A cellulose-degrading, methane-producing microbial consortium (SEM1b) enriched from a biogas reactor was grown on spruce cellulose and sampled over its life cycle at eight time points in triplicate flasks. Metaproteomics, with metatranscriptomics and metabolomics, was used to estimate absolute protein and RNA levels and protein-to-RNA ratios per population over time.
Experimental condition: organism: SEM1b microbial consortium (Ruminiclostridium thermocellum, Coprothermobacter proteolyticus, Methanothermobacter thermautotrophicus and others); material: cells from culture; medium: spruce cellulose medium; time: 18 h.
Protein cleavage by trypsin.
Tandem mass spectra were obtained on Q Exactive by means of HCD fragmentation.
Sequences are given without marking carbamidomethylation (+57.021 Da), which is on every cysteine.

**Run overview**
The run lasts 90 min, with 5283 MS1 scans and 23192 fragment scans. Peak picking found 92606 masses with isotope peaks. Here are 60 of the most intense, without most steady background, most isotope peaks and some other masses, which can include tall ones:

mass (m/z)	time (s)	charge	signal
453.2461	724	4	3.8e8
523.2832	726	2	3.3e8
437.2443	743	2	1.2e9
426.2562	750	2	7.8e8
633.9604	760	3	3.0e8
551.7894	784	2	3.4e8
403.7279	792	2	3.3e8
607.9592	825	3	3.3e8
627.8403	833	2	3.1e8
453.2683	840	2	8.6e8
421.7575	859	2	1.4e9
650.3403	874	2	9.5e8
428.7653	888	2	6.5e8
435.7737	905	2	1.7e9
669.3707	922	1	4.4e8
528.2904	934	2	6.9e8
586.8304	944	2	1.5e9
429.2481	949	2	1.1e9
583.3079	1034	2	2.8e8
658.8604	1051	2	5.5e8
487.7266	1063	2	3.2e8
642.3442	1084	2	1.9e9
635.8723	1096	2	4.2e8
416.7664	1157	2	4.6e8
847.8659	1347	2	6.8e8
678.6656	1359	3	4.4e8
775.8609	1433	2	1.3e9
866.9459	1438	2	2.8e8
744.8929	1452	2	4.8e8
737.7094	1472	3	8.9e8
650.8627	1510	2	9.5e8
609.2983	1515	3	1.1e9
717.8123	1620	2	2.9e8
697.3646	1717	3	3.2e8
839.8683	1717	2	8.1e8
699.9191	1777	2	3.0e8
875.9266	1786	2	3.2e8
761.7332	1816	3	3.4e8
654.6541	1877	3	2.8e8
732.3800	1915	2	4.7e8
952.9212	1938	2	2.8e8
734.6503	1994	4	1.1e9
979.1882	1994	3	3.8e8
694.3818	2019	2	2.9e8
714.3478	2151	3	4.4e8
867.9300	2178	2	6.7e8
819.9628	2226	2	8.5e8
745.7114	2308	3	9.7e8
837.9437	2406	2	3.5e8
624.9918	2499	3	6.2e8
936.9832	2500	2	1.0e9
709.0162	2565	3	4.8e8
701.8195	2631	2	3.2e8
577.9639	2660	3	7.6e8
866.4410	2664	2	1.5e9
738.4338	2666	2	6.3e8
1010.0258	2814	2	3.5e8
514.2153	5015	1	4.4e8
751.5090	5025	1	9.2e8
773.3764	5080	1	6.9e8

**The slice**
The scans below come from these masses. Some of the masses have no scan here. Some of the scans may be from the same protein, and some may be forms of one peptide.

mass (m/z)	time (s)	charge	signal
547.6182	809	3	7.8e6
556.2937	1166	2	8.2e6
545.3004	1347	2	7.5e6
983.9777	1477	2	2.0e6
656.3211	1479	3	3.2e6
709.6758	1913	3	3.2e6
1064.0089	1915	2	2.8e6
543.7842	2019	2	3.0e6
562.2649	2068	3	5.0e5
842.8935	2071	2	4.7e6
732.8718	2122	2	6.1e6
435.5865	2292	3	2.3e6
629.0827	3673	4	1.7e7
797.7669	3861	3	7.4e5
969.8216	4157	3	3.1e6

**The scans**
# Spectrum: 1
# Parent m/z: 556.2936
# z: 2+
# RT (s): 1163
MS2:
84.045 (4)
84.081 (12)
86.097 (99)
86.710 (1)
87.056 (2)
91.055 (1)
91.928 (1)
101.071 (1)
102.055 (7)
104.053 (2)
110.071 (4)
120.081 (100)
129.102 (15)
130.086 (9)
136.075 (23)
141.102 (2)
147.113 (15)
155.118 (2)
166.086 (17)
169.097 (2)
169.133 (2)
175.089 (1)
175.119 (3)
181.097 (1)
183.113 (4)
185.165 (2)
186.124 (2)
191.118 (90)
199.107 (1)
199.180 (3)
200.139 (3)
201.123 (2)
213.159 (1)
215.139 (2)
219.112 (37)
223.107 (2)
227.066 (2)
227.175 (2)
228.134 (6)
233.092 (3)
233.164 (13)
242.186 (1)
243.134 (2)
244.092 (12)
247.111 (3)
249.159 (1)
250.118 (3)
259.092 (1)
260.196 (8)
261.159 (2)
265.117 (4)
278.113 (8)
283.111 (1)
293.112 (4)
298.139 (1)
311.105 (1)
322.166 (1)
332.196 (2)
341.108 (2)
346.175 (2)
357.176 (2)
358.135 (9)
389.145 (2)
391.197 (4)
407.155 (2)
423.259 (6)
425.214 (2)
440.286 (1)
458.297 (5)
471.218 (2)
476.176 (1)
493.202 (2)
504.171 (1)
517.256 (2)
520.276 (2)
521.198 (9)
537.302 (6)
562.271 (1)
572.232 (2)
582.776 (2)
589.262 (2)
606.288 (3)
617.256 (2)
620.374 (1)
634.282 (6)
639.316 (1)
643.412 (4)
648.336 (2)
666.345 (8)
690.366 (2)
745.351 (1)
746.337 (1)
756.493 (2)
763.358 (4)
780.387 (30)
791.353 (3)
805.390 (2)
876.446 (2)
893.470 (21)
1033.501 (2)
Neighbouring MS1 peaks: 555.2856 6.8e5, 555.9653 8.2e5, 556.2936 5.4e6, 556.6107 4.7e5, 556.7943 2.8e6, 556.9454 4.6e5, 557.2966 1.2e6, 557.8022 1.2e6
Potential peptides:
- AFINENYLK 99%
Protein: LL-diaminopimelate aminotransferase (dapL, A3DK17, Acetivibrio thermocellus)
Marked peaks: y1 147.113, y2 260.196, y3 423.259, y4 537.302, y5 666.345, y6 780.387, y7 893.470, b2 219.112, b3 332.196, y1-H2O 129.102, y1-NH3 130.086, y2-H2O 242.186, y4-NH3 520.276, y5-H2O 648.336, y6-NH3 763.358, y7-NH3 876.446, a2 191.118, int IN-CO 200.139, int IN 228.134, int FI-CO 233.164, int NE 244.092, int NY-CO 250.118, int FI 261.159, int NY 278.113, int INE 357.176, int NEN 358.135, int ENY-H2O 389.145, int NYL 391.197, int ENY 407.155, int INEN 471.218, int NENY 521.198, imm E-H2O 84.045, imm K-NH3 84.081, imm L/I 86.097, imm N 87.056, imm E 102.055, imm F 120.081, imm Y 136.075

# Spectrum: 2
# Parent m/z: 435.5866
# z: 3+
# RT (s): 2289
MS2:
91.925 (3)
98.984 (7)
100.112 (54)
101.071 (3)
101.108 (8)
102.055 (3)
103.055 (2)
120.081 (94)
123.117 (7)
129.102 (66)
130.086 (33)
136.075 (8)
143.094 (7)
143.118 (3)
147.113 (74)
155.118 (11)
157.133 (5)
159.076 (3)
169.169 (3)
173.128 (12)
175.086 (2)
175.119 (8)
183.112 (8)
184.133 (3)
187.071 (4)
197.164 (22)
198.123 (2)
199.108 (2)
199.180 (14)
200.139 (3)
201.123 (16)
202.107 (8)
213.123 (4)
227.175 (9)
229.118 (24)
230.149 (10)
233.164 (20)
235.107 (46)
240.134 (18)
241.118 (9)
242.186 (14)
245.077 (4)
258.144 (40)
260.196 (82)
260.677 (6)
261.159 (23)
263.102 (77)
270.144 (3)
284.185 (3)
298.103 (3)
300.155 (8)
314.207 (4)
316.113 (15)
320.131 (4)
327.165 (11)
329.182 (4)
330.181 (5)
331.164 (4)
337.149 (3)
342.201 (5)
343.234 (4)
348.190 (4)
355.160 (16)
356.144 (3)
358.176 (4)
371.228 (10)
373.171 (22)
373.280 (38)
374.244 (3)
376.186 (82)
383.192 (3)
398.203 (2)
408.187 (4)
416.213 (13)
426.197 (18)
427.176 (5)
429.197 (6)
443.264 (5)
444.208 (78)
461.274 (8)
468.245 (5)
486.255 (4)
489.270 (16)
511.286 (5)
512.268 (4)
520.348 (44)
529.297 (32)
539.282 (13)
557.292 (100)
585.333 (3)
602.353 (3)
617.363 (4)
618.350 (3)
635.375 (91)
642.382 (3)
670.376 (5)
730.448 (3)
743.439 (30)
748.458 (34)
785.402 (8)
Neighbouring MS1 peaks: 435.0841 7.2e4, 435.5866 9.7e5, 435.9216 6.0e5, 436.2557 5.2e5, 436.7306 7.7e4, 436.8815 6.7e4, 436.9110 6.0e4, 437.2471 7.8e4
Potential peptides:
- EDLAKIDLFLK 70%
Marked peaks: y1 147.113, y2 260.196, y4 520.348, y4^2 260.677, y5 635.375, y6 748.458, b2 245.077, b4 429.197, b5 557.292, b6 670.376, b7 785.402, y1-H2O 129.102, y1-NH3 130.086, y2-H2O 242.186, y5-H2O 617.363, y5-NH3 618.350, y6-H2O 730.448, b5-H2O 539.282, b5-H2O^2 270.144, a1 102.055, a5 529.297, a6 642.382, int DLA 300.155, int IDL 342.201, int LFL 374.244, int DLF 376.186, int IDLF 489.270, imm K 101.108, imm F 120.081

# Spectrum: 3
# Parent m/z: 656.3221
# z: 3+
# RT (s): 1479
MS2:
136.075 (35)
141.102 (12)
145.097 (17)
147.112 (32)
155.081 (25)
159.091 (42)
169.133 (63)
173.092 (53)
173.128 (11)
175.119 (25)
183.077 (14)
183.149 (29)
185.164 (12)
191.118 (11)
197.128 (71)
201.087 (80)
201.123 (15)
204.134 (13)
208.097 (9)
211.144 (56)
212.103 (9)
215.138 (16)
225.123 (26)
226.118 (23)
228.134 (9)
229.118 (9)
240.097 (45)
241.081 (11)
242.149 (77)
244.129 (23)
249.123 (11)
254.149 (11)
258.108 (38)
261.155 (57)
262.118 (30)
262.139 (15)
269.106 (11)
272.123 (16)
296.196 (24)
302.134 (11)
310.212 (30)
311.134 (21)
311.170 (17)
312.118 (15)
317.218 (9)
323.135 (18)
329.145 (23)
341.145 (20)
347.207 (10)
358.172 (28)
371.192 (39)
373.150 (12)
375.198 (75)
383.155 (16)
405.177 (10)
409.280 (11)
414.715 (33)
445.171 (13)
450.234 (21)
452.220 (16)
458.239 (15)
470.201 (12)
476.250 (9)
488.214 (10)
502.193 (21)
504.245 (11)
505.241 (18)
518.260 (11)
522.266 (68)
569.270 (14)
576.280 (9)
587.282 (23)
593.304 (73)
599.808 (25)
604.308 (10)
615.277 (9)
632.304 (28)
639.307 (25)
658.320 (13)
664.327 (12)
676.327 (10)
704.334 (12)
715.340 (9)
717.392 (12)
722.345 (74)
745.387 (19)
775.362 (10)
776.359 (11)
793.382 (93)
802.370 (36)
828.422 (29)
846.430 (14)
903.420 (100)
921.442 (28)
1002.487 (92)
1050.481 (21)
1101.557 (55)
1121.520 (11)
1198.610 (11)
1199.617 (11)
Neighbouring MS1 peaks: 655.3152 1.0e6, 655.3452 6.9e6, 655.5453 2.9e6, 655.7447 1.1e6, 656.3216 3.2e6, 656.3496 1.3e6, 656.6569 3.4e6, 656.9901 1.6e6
Potential peptides:
- LQEFGGLTAEQAEAFNNK 99%
Protein: Ig domain protein (Cthe_2348, A3DHX1, Acetivibrio thermocellus)
Marked peaks: y1 147.112, y2 261.155, y3 375.198, y4 522.266, y5 593.304, y6 722.345, y7 793.382, y8 921.442, y9 1050.481, y10 1121.520, b2 242.149, b3 371.192, b4 518.260, b6 632.304, b7 745.387, b8 846.430, y2-NH3 244.129, y3-NH3 358.172, y4-NH3 505.241, y5-NH3 576.280, y6-H2O 704.334, y7-NH3 776.359, y8-H2O^2 452.220, b2-NH3 225.123, b6-NH3 615.277, b8-H2O 828.422, a6 604.308, a7 717.392, int GGL 228.134, int FGG 262.118, int AEA 272.123, int TAE 302.134, int AEQ-H2O 311.134, int AEQ 329.145, int QEF 405.177

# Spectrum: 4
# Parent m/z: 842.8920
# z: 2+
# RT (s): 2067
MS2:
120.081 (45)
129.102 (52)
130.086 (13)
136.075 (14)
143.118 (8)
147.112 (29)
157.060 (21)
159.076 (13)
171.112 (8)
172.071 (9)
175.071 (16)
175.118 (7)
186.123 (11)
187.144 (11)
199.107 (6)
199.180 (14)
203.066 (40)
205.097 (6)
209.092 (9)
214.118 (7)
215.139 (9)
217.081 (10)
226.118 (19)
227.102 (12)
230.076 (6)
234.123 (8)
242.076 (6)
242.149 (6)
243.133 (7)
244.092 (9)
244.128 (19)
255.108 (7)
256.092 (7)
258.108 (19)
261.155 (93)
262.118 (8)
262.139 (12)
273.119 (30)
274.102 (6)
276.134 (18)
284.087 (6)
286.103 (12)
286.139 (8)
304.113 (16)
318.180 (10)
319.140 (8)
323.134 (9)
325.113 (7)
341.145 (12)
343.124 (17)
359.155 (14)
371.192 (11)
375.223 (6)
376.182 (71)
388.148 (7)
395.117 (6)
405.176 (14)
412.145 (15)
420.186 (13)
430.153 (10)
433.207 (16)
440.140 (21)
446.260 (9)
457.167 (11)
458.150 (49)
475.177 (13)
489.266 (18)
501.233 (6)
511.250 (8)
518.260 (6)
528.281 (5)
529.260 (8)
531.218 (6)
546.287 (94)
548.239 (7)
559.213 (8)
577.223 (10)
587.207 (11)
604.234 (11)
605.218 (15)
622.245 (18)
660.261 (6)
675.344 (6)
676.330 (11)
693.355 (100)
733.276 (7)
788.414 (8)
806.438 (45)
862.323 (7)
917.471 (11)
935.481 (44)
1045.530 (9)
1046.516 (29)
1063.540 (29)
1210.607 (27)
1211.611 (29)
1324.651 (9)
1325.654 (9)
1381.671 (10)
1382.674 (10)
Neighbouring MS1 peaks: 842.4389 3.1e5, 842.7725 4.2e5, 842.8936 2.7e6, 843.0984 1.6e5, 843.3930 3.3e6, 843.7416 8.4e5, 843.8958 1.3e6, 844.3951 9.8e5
Potential peptides:
- SDTGNFQEIFGLDNK 99%
Protein: LL-diaminopimelate aminotransferase (dapL, A3DK17, Acetivibrio thermocellus)
Marked peaks: y1 147.112, y2 261.155, y3 376.182, y4 489.266, y5 546.287, y6 693.355, y7 806.438, y8 935.481, y9 1063.540, y10 1210.607, y11 1324.651, y12 1381.671, b2 203.066, b3 304.113, b5 475.177, b6 622.245, y1-H2O 129.102, y1-NH3 130.086, y2-NH3 244.128, y3-NH3 359.155, y5-H2O 528.281, y5-NH3 529.260, y6-H2O 675.344, y6-NH3 676.330, y8-H2O 917.471, y9-H2O 1045.530, y9-NH3 1046.516, b3-H2O 286.103, b4-H2O 343.124, b5-H2O 457.167, b5-NH3 458.150, b6-H2O 604.234, b6-NH3 605.218, b7-NH3 733.276, b8-NH3 862.323, a2 175.071, int GL-CO 143.118, int TG 159.076, int GL 171.112, int GN 172.071, int FG 205.097, int EI-CO 215.139, int DT 217.081, int DN 230.076, int NF-CO 234.123, int EI 243.133, int TGN-H2O 255.108, int DTG-H2O 256.092, int QE 258.108, int NF 262.118, int TGN 273.119, int DTG 274.102, int FQ 276.134, int GLD 286.139, int IFG 318.180, int GNF 319.140, int QEI 371.192, int DTGN 388.148, int FQE 405.176, int TGNF 420.186, int FGLD 433.207, int FQEI 518.260, imm F 120.081, y10 13C 1211.611, y11 13C 1325.654, y12 13C 1382.674

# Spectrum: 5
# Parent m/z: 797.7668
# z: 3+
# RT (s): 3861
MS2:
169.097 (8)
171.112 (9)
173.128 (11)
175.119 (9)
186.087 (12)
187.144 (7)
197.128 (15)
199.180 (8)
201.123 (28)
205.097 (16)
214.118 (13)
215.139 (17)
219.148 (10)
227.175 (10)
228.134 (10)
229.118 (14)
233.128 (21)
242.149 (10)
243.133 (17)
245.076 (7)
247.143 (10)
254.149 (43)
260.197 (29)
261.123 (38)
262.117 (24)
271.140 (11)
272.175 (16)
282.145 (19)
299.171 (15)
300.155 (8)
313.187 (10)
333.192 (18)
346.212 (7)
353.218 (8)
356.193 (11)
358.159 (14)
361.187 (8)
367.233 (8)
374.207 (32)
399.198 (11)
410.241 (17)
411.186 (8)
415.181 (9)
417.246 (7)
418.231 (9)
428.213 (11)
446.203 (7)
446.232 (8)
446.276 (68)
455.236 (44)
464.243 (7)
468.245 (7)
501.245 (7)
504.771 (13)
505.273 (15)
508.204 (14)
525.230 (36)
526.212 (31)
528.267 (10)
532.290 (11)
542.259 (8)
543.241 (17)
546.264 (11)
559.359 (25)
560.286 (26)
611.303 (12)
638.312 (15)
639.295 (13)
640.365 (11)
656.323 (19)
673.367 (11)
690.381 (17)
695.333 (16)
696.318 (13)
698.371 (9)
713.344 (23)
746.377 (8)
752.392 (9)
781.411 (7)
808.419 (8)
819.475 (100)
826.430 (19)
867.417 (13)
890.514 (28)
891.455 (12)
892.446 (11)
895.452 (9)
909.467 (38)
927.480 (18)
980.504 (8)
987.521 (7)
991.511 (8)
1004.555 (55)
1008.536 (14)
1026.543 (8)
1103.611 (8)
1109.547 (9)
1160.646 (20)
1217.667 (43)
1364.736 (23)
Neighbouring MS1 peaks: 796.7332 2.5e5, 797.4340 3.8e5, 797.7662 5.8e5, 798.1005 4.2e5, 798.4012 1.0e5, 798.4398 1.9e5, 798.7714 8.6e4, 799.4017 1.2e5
Potential peptides:
- QGLEDIGLTVFGGVNAPYIWLK with an M+1 precursor 99%
Protein: LL-diaminopimelate aminotransferase (dapL, A3DK17, Acetivibrio thermocellus)
Marked peaks: y2 260.197, y3 446.276, y4 559.359, y6 819.475, y6^2 410.241, y7 890.514, y8 1004.555, y10 1160.646, y11 1217.667, y12 1364.736, b2 186.087, b3 299.171, b4 428.213, b5 543.241, b6 656.323, b7 713.344, b8 826.430, b9 927.480, b10 1026.543, y8-NH3 987.521, b3-NH3 282.145, b4-NH3 411.186, b5-H2O 525.230, b5-NH3 526.212, b6-H2O 638.312, b6-NH3 639.295, b7-H2O 695.333, b7-NH3 696.318, b8-H2O 808.419, b9-H2O 909.467, b10-H2O 1008.536, int AP 169.097, int GL 171.112, int TV-CO 173.128, int LT-CO 187.144, int LT-H2O 197.128, int TV 201.123, int FG 205.097, int VN 214.118, int LT 215.139, int VF-CO 219.148, int DI 229.118, int PY-CO 233.128, int LE 243.133, int ED 245.076, int VF 247.143, int PY 261.123, int FGG 262.117, int GVN 271.140, int GLE 300.155, int LED 358.159, int VFGG 361.187, int PYI 374.207, int GLED 415.181, int NAPY 446.203, int PYIW 560.286, int PYIWL 673.367

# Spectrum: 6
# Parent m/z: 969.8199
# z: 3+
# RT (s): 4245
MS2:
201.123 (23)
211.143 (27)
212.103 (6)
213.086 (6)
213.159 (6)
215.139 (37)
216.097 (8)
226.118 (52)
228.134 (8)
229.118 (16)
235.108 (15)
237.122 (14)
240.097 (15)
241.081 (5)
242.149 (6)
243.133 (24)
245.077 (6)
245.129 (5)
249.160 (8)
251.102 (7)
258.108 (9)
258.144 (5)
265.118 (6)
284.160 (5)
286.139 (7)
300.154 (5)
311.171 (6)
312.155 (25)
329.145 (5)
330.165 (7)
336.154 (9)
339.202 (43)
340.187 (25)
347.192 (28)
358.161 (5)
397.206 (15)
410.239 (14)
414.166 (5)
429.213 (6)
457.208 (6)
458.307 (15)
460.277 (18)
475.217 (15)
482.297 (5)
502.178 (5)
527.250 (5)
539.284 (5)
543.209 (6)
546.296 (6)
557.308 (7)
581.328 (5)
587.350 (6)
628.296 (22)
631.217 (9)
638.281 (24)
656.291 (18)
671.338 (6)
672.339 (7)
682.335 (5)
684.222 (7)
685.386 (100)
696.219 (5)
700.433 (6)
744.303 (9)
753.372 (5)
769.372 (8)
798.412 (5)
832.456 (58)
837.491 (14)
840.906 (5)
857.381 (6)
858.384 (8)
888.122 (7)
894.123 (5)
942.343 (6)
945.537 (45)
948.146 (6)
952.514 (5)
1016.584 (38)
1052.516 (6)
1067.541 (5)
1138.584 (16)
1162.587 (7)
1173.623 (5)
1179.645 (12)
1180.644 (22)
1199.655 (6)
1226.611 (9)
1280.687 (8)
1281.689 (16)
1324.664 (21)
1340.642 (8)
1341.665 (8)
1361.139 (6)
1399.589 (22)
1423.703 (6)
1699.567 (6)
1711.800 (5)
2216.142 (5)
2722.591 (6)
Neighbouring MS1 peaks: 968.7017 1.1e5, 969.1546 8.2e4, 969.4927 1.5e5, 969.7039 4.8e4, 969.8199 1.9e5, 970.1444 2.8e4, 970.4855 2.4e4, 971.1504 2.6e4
Potential peptides: no confident match

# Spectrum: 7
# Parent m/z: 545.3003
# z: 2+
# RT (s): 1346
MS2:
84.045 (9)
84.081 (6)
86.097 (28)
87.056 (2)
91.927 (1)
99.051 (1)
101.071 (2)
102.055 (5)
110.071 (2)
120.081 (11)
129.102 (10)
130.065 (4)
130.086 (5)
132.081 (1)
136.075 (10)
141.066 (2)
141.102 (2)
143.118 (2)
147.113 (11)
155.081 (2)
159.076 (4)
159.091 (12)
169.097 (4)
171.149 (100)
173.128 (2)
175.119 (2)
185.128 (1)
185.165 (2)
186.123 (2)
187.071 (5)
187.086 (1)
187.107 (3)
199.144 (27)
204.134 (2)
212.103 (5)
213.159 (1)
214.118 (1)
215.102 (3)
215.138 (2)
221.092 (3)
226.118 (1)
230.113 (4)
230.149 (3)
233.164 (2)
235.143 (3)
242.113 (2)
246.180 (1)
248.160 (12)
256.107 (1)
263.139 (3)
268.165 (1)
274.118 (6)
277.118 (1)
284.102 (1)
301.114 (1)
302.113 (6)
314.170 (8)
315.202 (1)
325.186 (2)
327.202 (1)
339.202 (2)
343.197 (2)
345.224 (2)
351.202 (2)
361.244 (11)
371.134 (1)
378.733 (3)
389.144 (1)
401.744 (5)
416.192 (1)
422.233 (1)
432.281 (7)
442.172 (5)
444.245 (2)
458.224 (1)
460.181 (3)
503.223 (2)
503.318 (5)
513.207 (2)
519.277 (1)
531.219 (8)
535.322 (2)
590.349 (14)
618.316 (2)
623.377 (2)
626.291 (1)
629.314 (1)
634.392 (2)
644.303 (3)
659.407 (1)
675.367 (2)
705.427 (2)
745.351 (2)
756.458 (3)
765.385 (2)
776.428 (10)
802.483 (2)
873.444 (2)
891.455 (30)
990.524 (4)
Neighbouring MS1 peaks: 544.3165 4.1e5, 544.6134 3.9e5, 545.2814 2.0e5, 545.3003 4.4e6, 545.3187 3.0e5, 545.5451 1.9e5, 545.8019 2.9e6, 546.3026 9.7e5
Potential peptides:
- ADTPAVAIFGK 99%
Protein: Citramalate synthase (Cthe_2519, A3DIE2, Acetivibrio thermocellus)
Marked peaks: y1 147.113, y2 204.134, y3 351.202, y5 535.322, y5^2 268.165, y6 634.392, y7 705.427, y8 802.483, y8^2 401.744, b2 187.071, y1-H2O 129.102, y1-NH3 130.086, y2-H2O 186.123, y2-NH3 187.107, a2 159.076, imm K-NH3 84.081, imm L/I 86.097, imm F 120.081

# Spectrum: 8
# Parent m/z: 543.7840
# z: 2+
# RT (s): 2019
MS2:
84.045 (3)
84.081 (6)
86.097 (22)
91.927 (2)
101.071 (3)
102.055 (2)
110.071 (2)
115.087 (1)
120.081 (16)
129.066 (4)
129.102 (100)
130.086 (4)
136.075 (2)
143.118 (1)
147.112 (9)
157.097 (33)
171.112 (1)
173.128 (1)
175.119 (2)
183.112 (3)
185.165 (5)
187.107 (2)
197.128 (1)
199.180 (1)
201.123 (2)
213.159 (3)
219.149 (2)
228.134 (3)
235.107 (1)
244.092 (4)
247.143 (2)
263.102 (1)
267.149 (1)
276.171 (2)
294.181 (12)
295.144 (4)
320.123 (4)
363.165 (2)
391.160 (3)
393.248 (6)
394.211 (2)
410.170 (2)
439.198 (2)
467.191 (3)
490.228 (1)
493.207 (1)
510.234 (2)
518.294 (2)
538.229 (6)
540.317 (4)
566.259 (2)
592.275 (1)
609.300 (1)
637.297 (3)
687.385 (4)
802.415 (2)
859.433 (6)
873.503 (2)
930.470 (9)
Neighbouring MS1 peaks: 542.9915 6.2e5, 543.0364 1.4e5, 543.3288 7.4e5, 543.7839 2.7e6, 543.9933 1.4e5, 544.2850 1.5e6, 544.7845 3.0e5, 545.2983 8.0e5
Potential peptides:
- GVAGDFFVFK 99%
Protein: PTS-dependent dihydroxyacetone kinase,dihydroxyacetone-binding subunit DhaK (dhaK, F4LS04, Tepidanaerobacter acetatoxydans)
Marked peaks: y1 147.112, y2 294.181, y3 393.248, y4 540.317, y5 687.385, y6 802.415, y7 859.433, y8 930.470, b2 157.097, b3 228.134, y1-NH3 130.086, y2-H2O 276.171, a2 129.102, int AG-CO 101.071, int AG 129.066, int VA-CO 143.118, int VA 171.112, int FV-CO 219.149, int DF-CO 235.107, int AGD 244.092, int FV 247.143, int DF 263.102, int FF-CO 267.149, int FF 295.144, int GDF 320.123, int AGDF 391.160, int FFV 394.211, int DFF 410.170, int GDFF 467.191, imm K-NH3 84.081, imm F 120.081

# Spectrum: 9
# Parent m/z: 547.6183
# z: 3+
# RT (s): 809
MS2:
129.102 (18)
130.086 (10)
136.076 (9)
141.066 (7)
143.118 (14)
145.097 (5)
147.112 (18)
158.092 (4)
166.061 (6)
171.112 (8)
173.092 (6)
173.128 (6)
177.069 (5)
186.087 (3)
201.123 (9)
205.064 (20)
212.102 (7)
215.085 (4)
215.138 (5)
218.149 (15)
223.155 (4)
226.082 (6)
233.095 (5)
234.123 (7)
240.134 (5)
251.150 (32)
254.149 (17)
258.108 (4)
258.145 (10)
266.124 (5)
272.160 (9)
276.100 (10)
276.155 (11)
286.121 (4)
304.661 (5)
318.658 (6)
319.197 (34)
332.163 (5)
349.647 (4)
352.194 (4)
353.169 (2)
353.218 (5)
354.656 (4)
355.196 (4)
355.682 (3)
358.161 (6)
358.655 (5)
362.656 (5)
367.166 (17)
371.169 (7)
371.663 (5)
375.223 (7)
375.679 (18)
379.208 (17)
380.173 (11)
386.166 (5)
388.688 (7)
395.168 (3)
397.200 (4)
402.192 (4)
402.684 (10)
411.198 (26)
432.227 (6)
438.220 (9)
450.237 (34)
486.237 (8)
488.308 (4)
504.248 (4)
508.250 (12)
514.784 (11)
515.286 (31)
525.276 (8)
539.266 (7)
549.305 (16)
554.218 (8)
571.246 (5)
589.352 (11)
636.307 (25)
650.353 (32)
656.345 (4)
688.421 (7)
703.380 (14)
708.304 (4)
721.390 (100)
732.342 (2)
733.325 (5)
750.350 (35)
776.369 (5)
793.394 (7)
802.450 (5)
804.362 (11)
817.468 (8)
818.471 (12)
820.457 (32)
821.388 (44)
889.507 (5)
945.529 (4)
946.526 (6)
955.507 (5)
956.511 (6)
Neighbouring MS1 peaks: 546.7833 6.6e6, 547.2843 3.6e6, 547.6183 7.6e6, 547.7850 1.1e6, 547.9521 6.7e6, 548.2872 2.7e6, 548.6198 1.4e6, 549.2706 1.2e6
Potential peptides: not identified

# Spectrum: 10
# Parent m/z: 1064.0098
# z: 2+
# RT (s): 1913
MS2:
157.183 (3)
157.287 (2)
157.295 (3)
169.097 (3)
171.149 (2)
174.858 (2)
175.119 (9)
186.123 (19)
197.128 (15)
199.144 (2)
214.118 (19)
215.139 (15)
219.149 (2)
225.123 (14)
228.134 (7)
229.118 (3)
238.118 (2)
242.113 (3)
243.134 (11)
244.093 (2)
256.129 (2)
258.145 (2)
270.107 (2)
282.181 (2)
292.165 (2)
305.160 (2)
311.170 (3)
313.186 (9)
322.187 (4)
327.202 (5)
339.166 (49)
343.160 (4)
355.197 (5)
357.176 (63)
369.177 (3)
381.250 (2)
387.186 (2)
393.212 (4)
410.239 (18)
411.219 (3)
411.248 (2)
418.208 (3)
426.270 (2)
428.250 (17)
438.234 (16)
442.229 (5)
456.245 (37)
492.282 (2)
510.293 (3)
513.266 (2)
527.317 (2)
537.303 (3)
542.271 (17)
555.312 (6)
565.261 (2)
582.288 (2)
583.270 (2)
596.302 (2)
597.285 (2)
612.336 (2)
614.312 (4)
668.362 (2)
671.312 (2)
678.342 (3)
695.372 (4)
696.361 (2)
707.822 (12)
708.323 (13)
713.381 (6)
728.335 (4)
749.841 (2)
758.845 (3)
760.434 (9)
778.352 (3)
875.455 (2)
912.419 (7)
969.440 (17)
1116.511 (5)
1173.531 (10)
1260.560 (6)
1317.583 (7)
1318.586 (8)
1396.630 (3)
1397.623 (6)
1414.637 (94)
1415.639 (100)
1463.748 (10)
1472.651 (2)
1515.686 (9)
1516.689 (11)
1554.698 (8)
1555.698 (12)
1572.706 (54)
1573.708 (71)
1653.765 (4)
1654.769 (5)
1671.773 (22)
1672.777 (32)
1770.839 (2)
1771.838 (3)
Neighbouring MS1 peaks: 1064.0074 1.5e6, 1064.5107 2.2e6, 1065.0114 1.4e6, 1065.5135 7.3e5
Potential peptides:
- EINVVGTPGSGFGPSGEGYFR 99%
Protein: LL-diaminopimelate aminotransferase (dapL, A3DK17, Acetivibrio thermocellus)
Marked peaks: y1 175.119, y2 322.187, y4 542.271, y5 671.312, y6 728.335, y8 912.419, y9 969.440, y10 1116.511, y11 1173.531, y12 1260.560, y13 1317.583, y14 1414.637, y14^2 707.822, y15 1515.686, y16 1572.706, y17 1671.773, y18 1770.839, b2 243.134, b3 357.176, b4 456.245, b5 555.312, b6 612.336, b7 713.381, y2-NH3 305.160, y14-H2O 1396.630, y16-H2O 1554.698, y17-H2O 1653.765, b2-H2O 225.123, b3-H2O 339.166, b4-H2O 438.234, b5-H2O 537.303, b7-H2O 695.372, b7-NH3 696.361, a2 215.139, a4 428.250, a5 527.317, int VV-CO 171.149, int NV-CO 186.123, int VV 199.144, int NV 214.118, int IN 228.134, int GTP-H2O 238.118, int PGS 242.113, int GEG 244.093, int GTP 256.129, int VGT 258.145, int NVV 313.186, int INV 327.202, int TPGS 343.160, int VGTP 355.197, int INVV 426.270, y14^2 13C 708.323, y13 13C 1318.586, y14 13C 1415.639, y15 13C 1516.689, y16-H2O 13C 1555.698, y16 13C 1573.708, y17-H2O 13C 1654.769, y17 13C 1672.777, y18 13C 1771.838

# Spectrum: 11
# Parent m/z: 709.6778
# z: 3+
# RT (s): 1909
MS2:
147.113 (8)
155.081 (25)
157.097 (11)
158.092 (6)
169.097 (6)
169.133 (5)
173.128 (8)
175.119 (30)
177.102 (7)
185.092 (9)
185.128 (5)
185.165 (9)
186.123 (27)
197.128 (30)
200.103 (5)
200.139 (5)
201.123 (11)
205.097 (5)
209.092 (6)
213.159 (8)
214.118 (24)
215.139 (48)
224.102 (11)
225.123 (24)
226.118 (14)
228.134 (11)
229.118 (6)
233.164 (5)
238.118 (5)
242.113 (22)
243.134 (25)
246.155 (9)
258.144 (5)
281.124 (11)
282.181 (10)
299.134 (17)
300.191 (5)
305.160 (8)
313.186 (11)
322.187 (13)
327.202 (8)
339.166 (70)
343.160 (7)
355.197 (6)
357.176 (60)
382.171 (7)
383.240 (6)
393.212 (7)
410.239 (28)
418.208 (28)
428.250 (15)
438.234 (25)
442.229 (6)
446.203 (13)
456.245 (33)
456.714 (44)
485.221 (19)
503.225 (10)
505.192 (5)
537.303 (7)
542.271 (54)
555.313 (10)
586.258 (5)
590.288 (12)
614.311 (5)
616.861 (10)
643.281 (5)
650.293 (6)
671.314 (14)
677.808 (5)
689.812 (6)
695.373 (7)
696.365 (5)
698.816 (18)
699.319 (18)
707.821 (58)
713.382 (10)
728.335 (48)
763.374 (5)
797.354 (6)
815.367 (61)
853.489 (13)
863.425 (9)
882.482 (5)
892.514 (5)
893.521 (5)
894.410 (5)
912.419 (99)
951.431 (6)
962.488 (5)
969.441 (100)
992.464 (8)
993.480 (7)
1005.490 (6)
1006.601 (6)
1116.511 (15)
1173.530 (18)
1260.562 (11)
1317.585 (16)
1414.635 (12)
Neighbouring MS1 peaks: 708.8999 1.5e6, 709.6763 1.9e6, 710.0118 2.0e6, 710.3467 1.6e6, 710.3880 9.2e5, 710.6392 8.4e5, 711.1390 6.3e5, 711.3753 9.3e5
Same neutral mass as scan 10, at another charge and at about the same time. The peaks in common include scan 10's y8, y9, y10, y11, y12, y13, y14 and y14^2.
Potential peptides:
- EINVVGTPGSGFGPSGEGYFR 99%
Protein: LL-diaminopimelate aminotransferase (dapL, A3DK17, Acetivibrio thermocellus)
Marked peaks: y1 175.119, y2 322.187, y4 542.271, y5 671.314, y6 728.335, y7 815.367, y8 912.419, y8^2 456.714, y9 969.441, y9^2 485.221, y10 1116.511, y11 1173.530, y12 1260.562, y13 1317.585, y14 1414.635, y14^2 707.821, b2 243.134, b3 357.176, b4 456.245, b5 555.313, b7 713.382, y1-NH3 158.092, y2-NH3 305.160, y7-H2O 797.354, y8-H2O 894.410, y9-H2O 951.431, y13-H2O^2 650.293, y14-H2O^2 698.816, b2-H2O 225.123, b3-H2O 339.166, b4-H2O 438.234, b5-H2O 537.303, b7-H2O 695.373, a2 215.139, a4 428.250, int PG 155.081, int VG 157.097, int GF-CO 177.102, int PS 185.092, int NV-CO 186.123, int IN-CO 200.139, int GF 205.097, int NV 214.118, int PGS-H2O 224.102, int IN 228.134, int PGS 242.113, int VGT 258.144, int PGSG 299.134, int NVV 313.186, int INV 327.202, int TPGS 343.160, int VGTP 355.197, int PGSGF 446.203, int PGSGFG 503.225, y14-H2O^2 13C 699.319

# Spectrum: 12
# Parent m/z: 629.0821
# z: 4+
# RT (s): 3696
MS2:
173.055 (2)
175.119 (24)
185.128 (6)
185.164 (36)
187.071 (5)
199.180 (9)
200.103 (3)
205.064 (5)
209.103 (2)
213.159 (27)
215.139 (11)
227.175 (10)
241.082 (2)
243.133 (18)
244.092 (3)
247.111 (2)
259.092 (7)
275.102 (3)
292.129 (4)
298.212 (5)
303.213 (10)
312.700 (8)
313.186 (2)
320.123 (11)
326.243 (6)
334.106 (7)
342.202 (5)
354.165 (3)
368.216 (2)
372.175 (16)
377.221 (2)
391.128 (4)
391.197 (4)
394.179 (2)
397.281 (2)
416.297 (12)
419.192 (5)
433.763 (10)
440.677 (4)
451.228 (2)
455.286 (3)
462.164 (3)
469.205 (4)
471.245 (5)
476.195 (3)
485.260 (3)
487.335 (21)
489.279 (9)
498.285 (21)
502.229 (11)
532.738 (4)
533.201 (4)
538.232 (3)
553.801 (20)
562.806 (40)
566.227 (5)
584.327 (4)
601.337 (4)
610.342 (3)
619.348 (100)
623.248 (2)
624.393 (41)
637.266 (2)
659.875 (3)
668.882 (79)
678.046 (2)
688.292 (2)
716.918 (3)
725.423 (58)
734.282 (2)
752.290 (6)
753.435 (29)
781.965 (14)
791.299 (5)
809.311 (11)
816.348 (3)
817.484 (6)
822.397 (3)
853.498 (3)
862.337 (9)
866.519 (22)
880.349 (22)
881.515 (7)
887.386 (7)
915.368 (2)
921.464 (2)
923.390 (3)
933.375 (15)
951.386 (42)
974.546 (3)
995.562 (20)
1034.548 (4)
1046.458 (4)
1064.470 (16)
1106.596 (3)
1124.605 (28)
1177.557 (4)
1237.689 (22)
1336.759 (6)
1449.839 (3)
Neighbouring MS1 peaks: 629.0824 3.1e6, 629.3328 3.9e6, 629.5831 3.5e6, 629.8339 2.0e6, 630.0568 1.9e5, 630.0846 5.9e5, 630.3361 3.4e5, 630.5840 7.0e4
Potential peptides: not identified

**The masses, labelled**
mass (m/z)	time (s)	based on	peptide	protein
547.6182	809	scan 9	not assigned	-
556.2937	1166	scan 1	AFINENYLK	dapL
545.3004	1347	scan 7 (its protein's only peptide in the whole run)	ADTPAVAIFGK	Citramalate synthase (A3DIE2) (rests on one peptide)
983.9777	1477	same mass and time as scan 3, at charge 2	LQEFGGLTAEQAEAFNNK	Ig domain protein (A3DHX1)
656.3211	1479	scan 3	LQEFGGLTAEQAEAFNNK	Ig domain protein (A3DHX1)
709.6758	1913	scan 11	EINVVGTPGSGFGPSGEGYFR	dapL
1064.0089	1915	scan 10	EINVVGTPGSGFGPSGEGYFR	dapL
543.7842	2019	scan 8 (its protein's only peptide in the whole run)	GVAGDFFVFK	dhaK (rests on one peptide)
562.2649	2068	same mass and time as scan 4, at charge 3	SDTGNFQEIFGLDNK	dapL
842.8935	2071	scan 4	SDTGNFQEIFGLDNK	dapL
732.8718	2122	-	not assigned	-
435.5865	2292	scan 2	EDLAKIDLFLK (uncertain)	-
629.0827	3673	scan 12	not assigned	-
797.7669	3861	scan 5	QGLEDIGLTVFGGVNAPYIWLK with an M+1 precursor	dapL
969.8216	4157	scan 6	not assigned	-

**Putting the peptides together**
- Scans 1, 4, 5, 10 and 11: 4 peptides of LL-diaminopimelate aminotransferase (dapL, A3DK17, Acetivibrio thermocellus). These scans cover residues 2-10, 110-124, 330-351 and 368-388 of its 410 residues.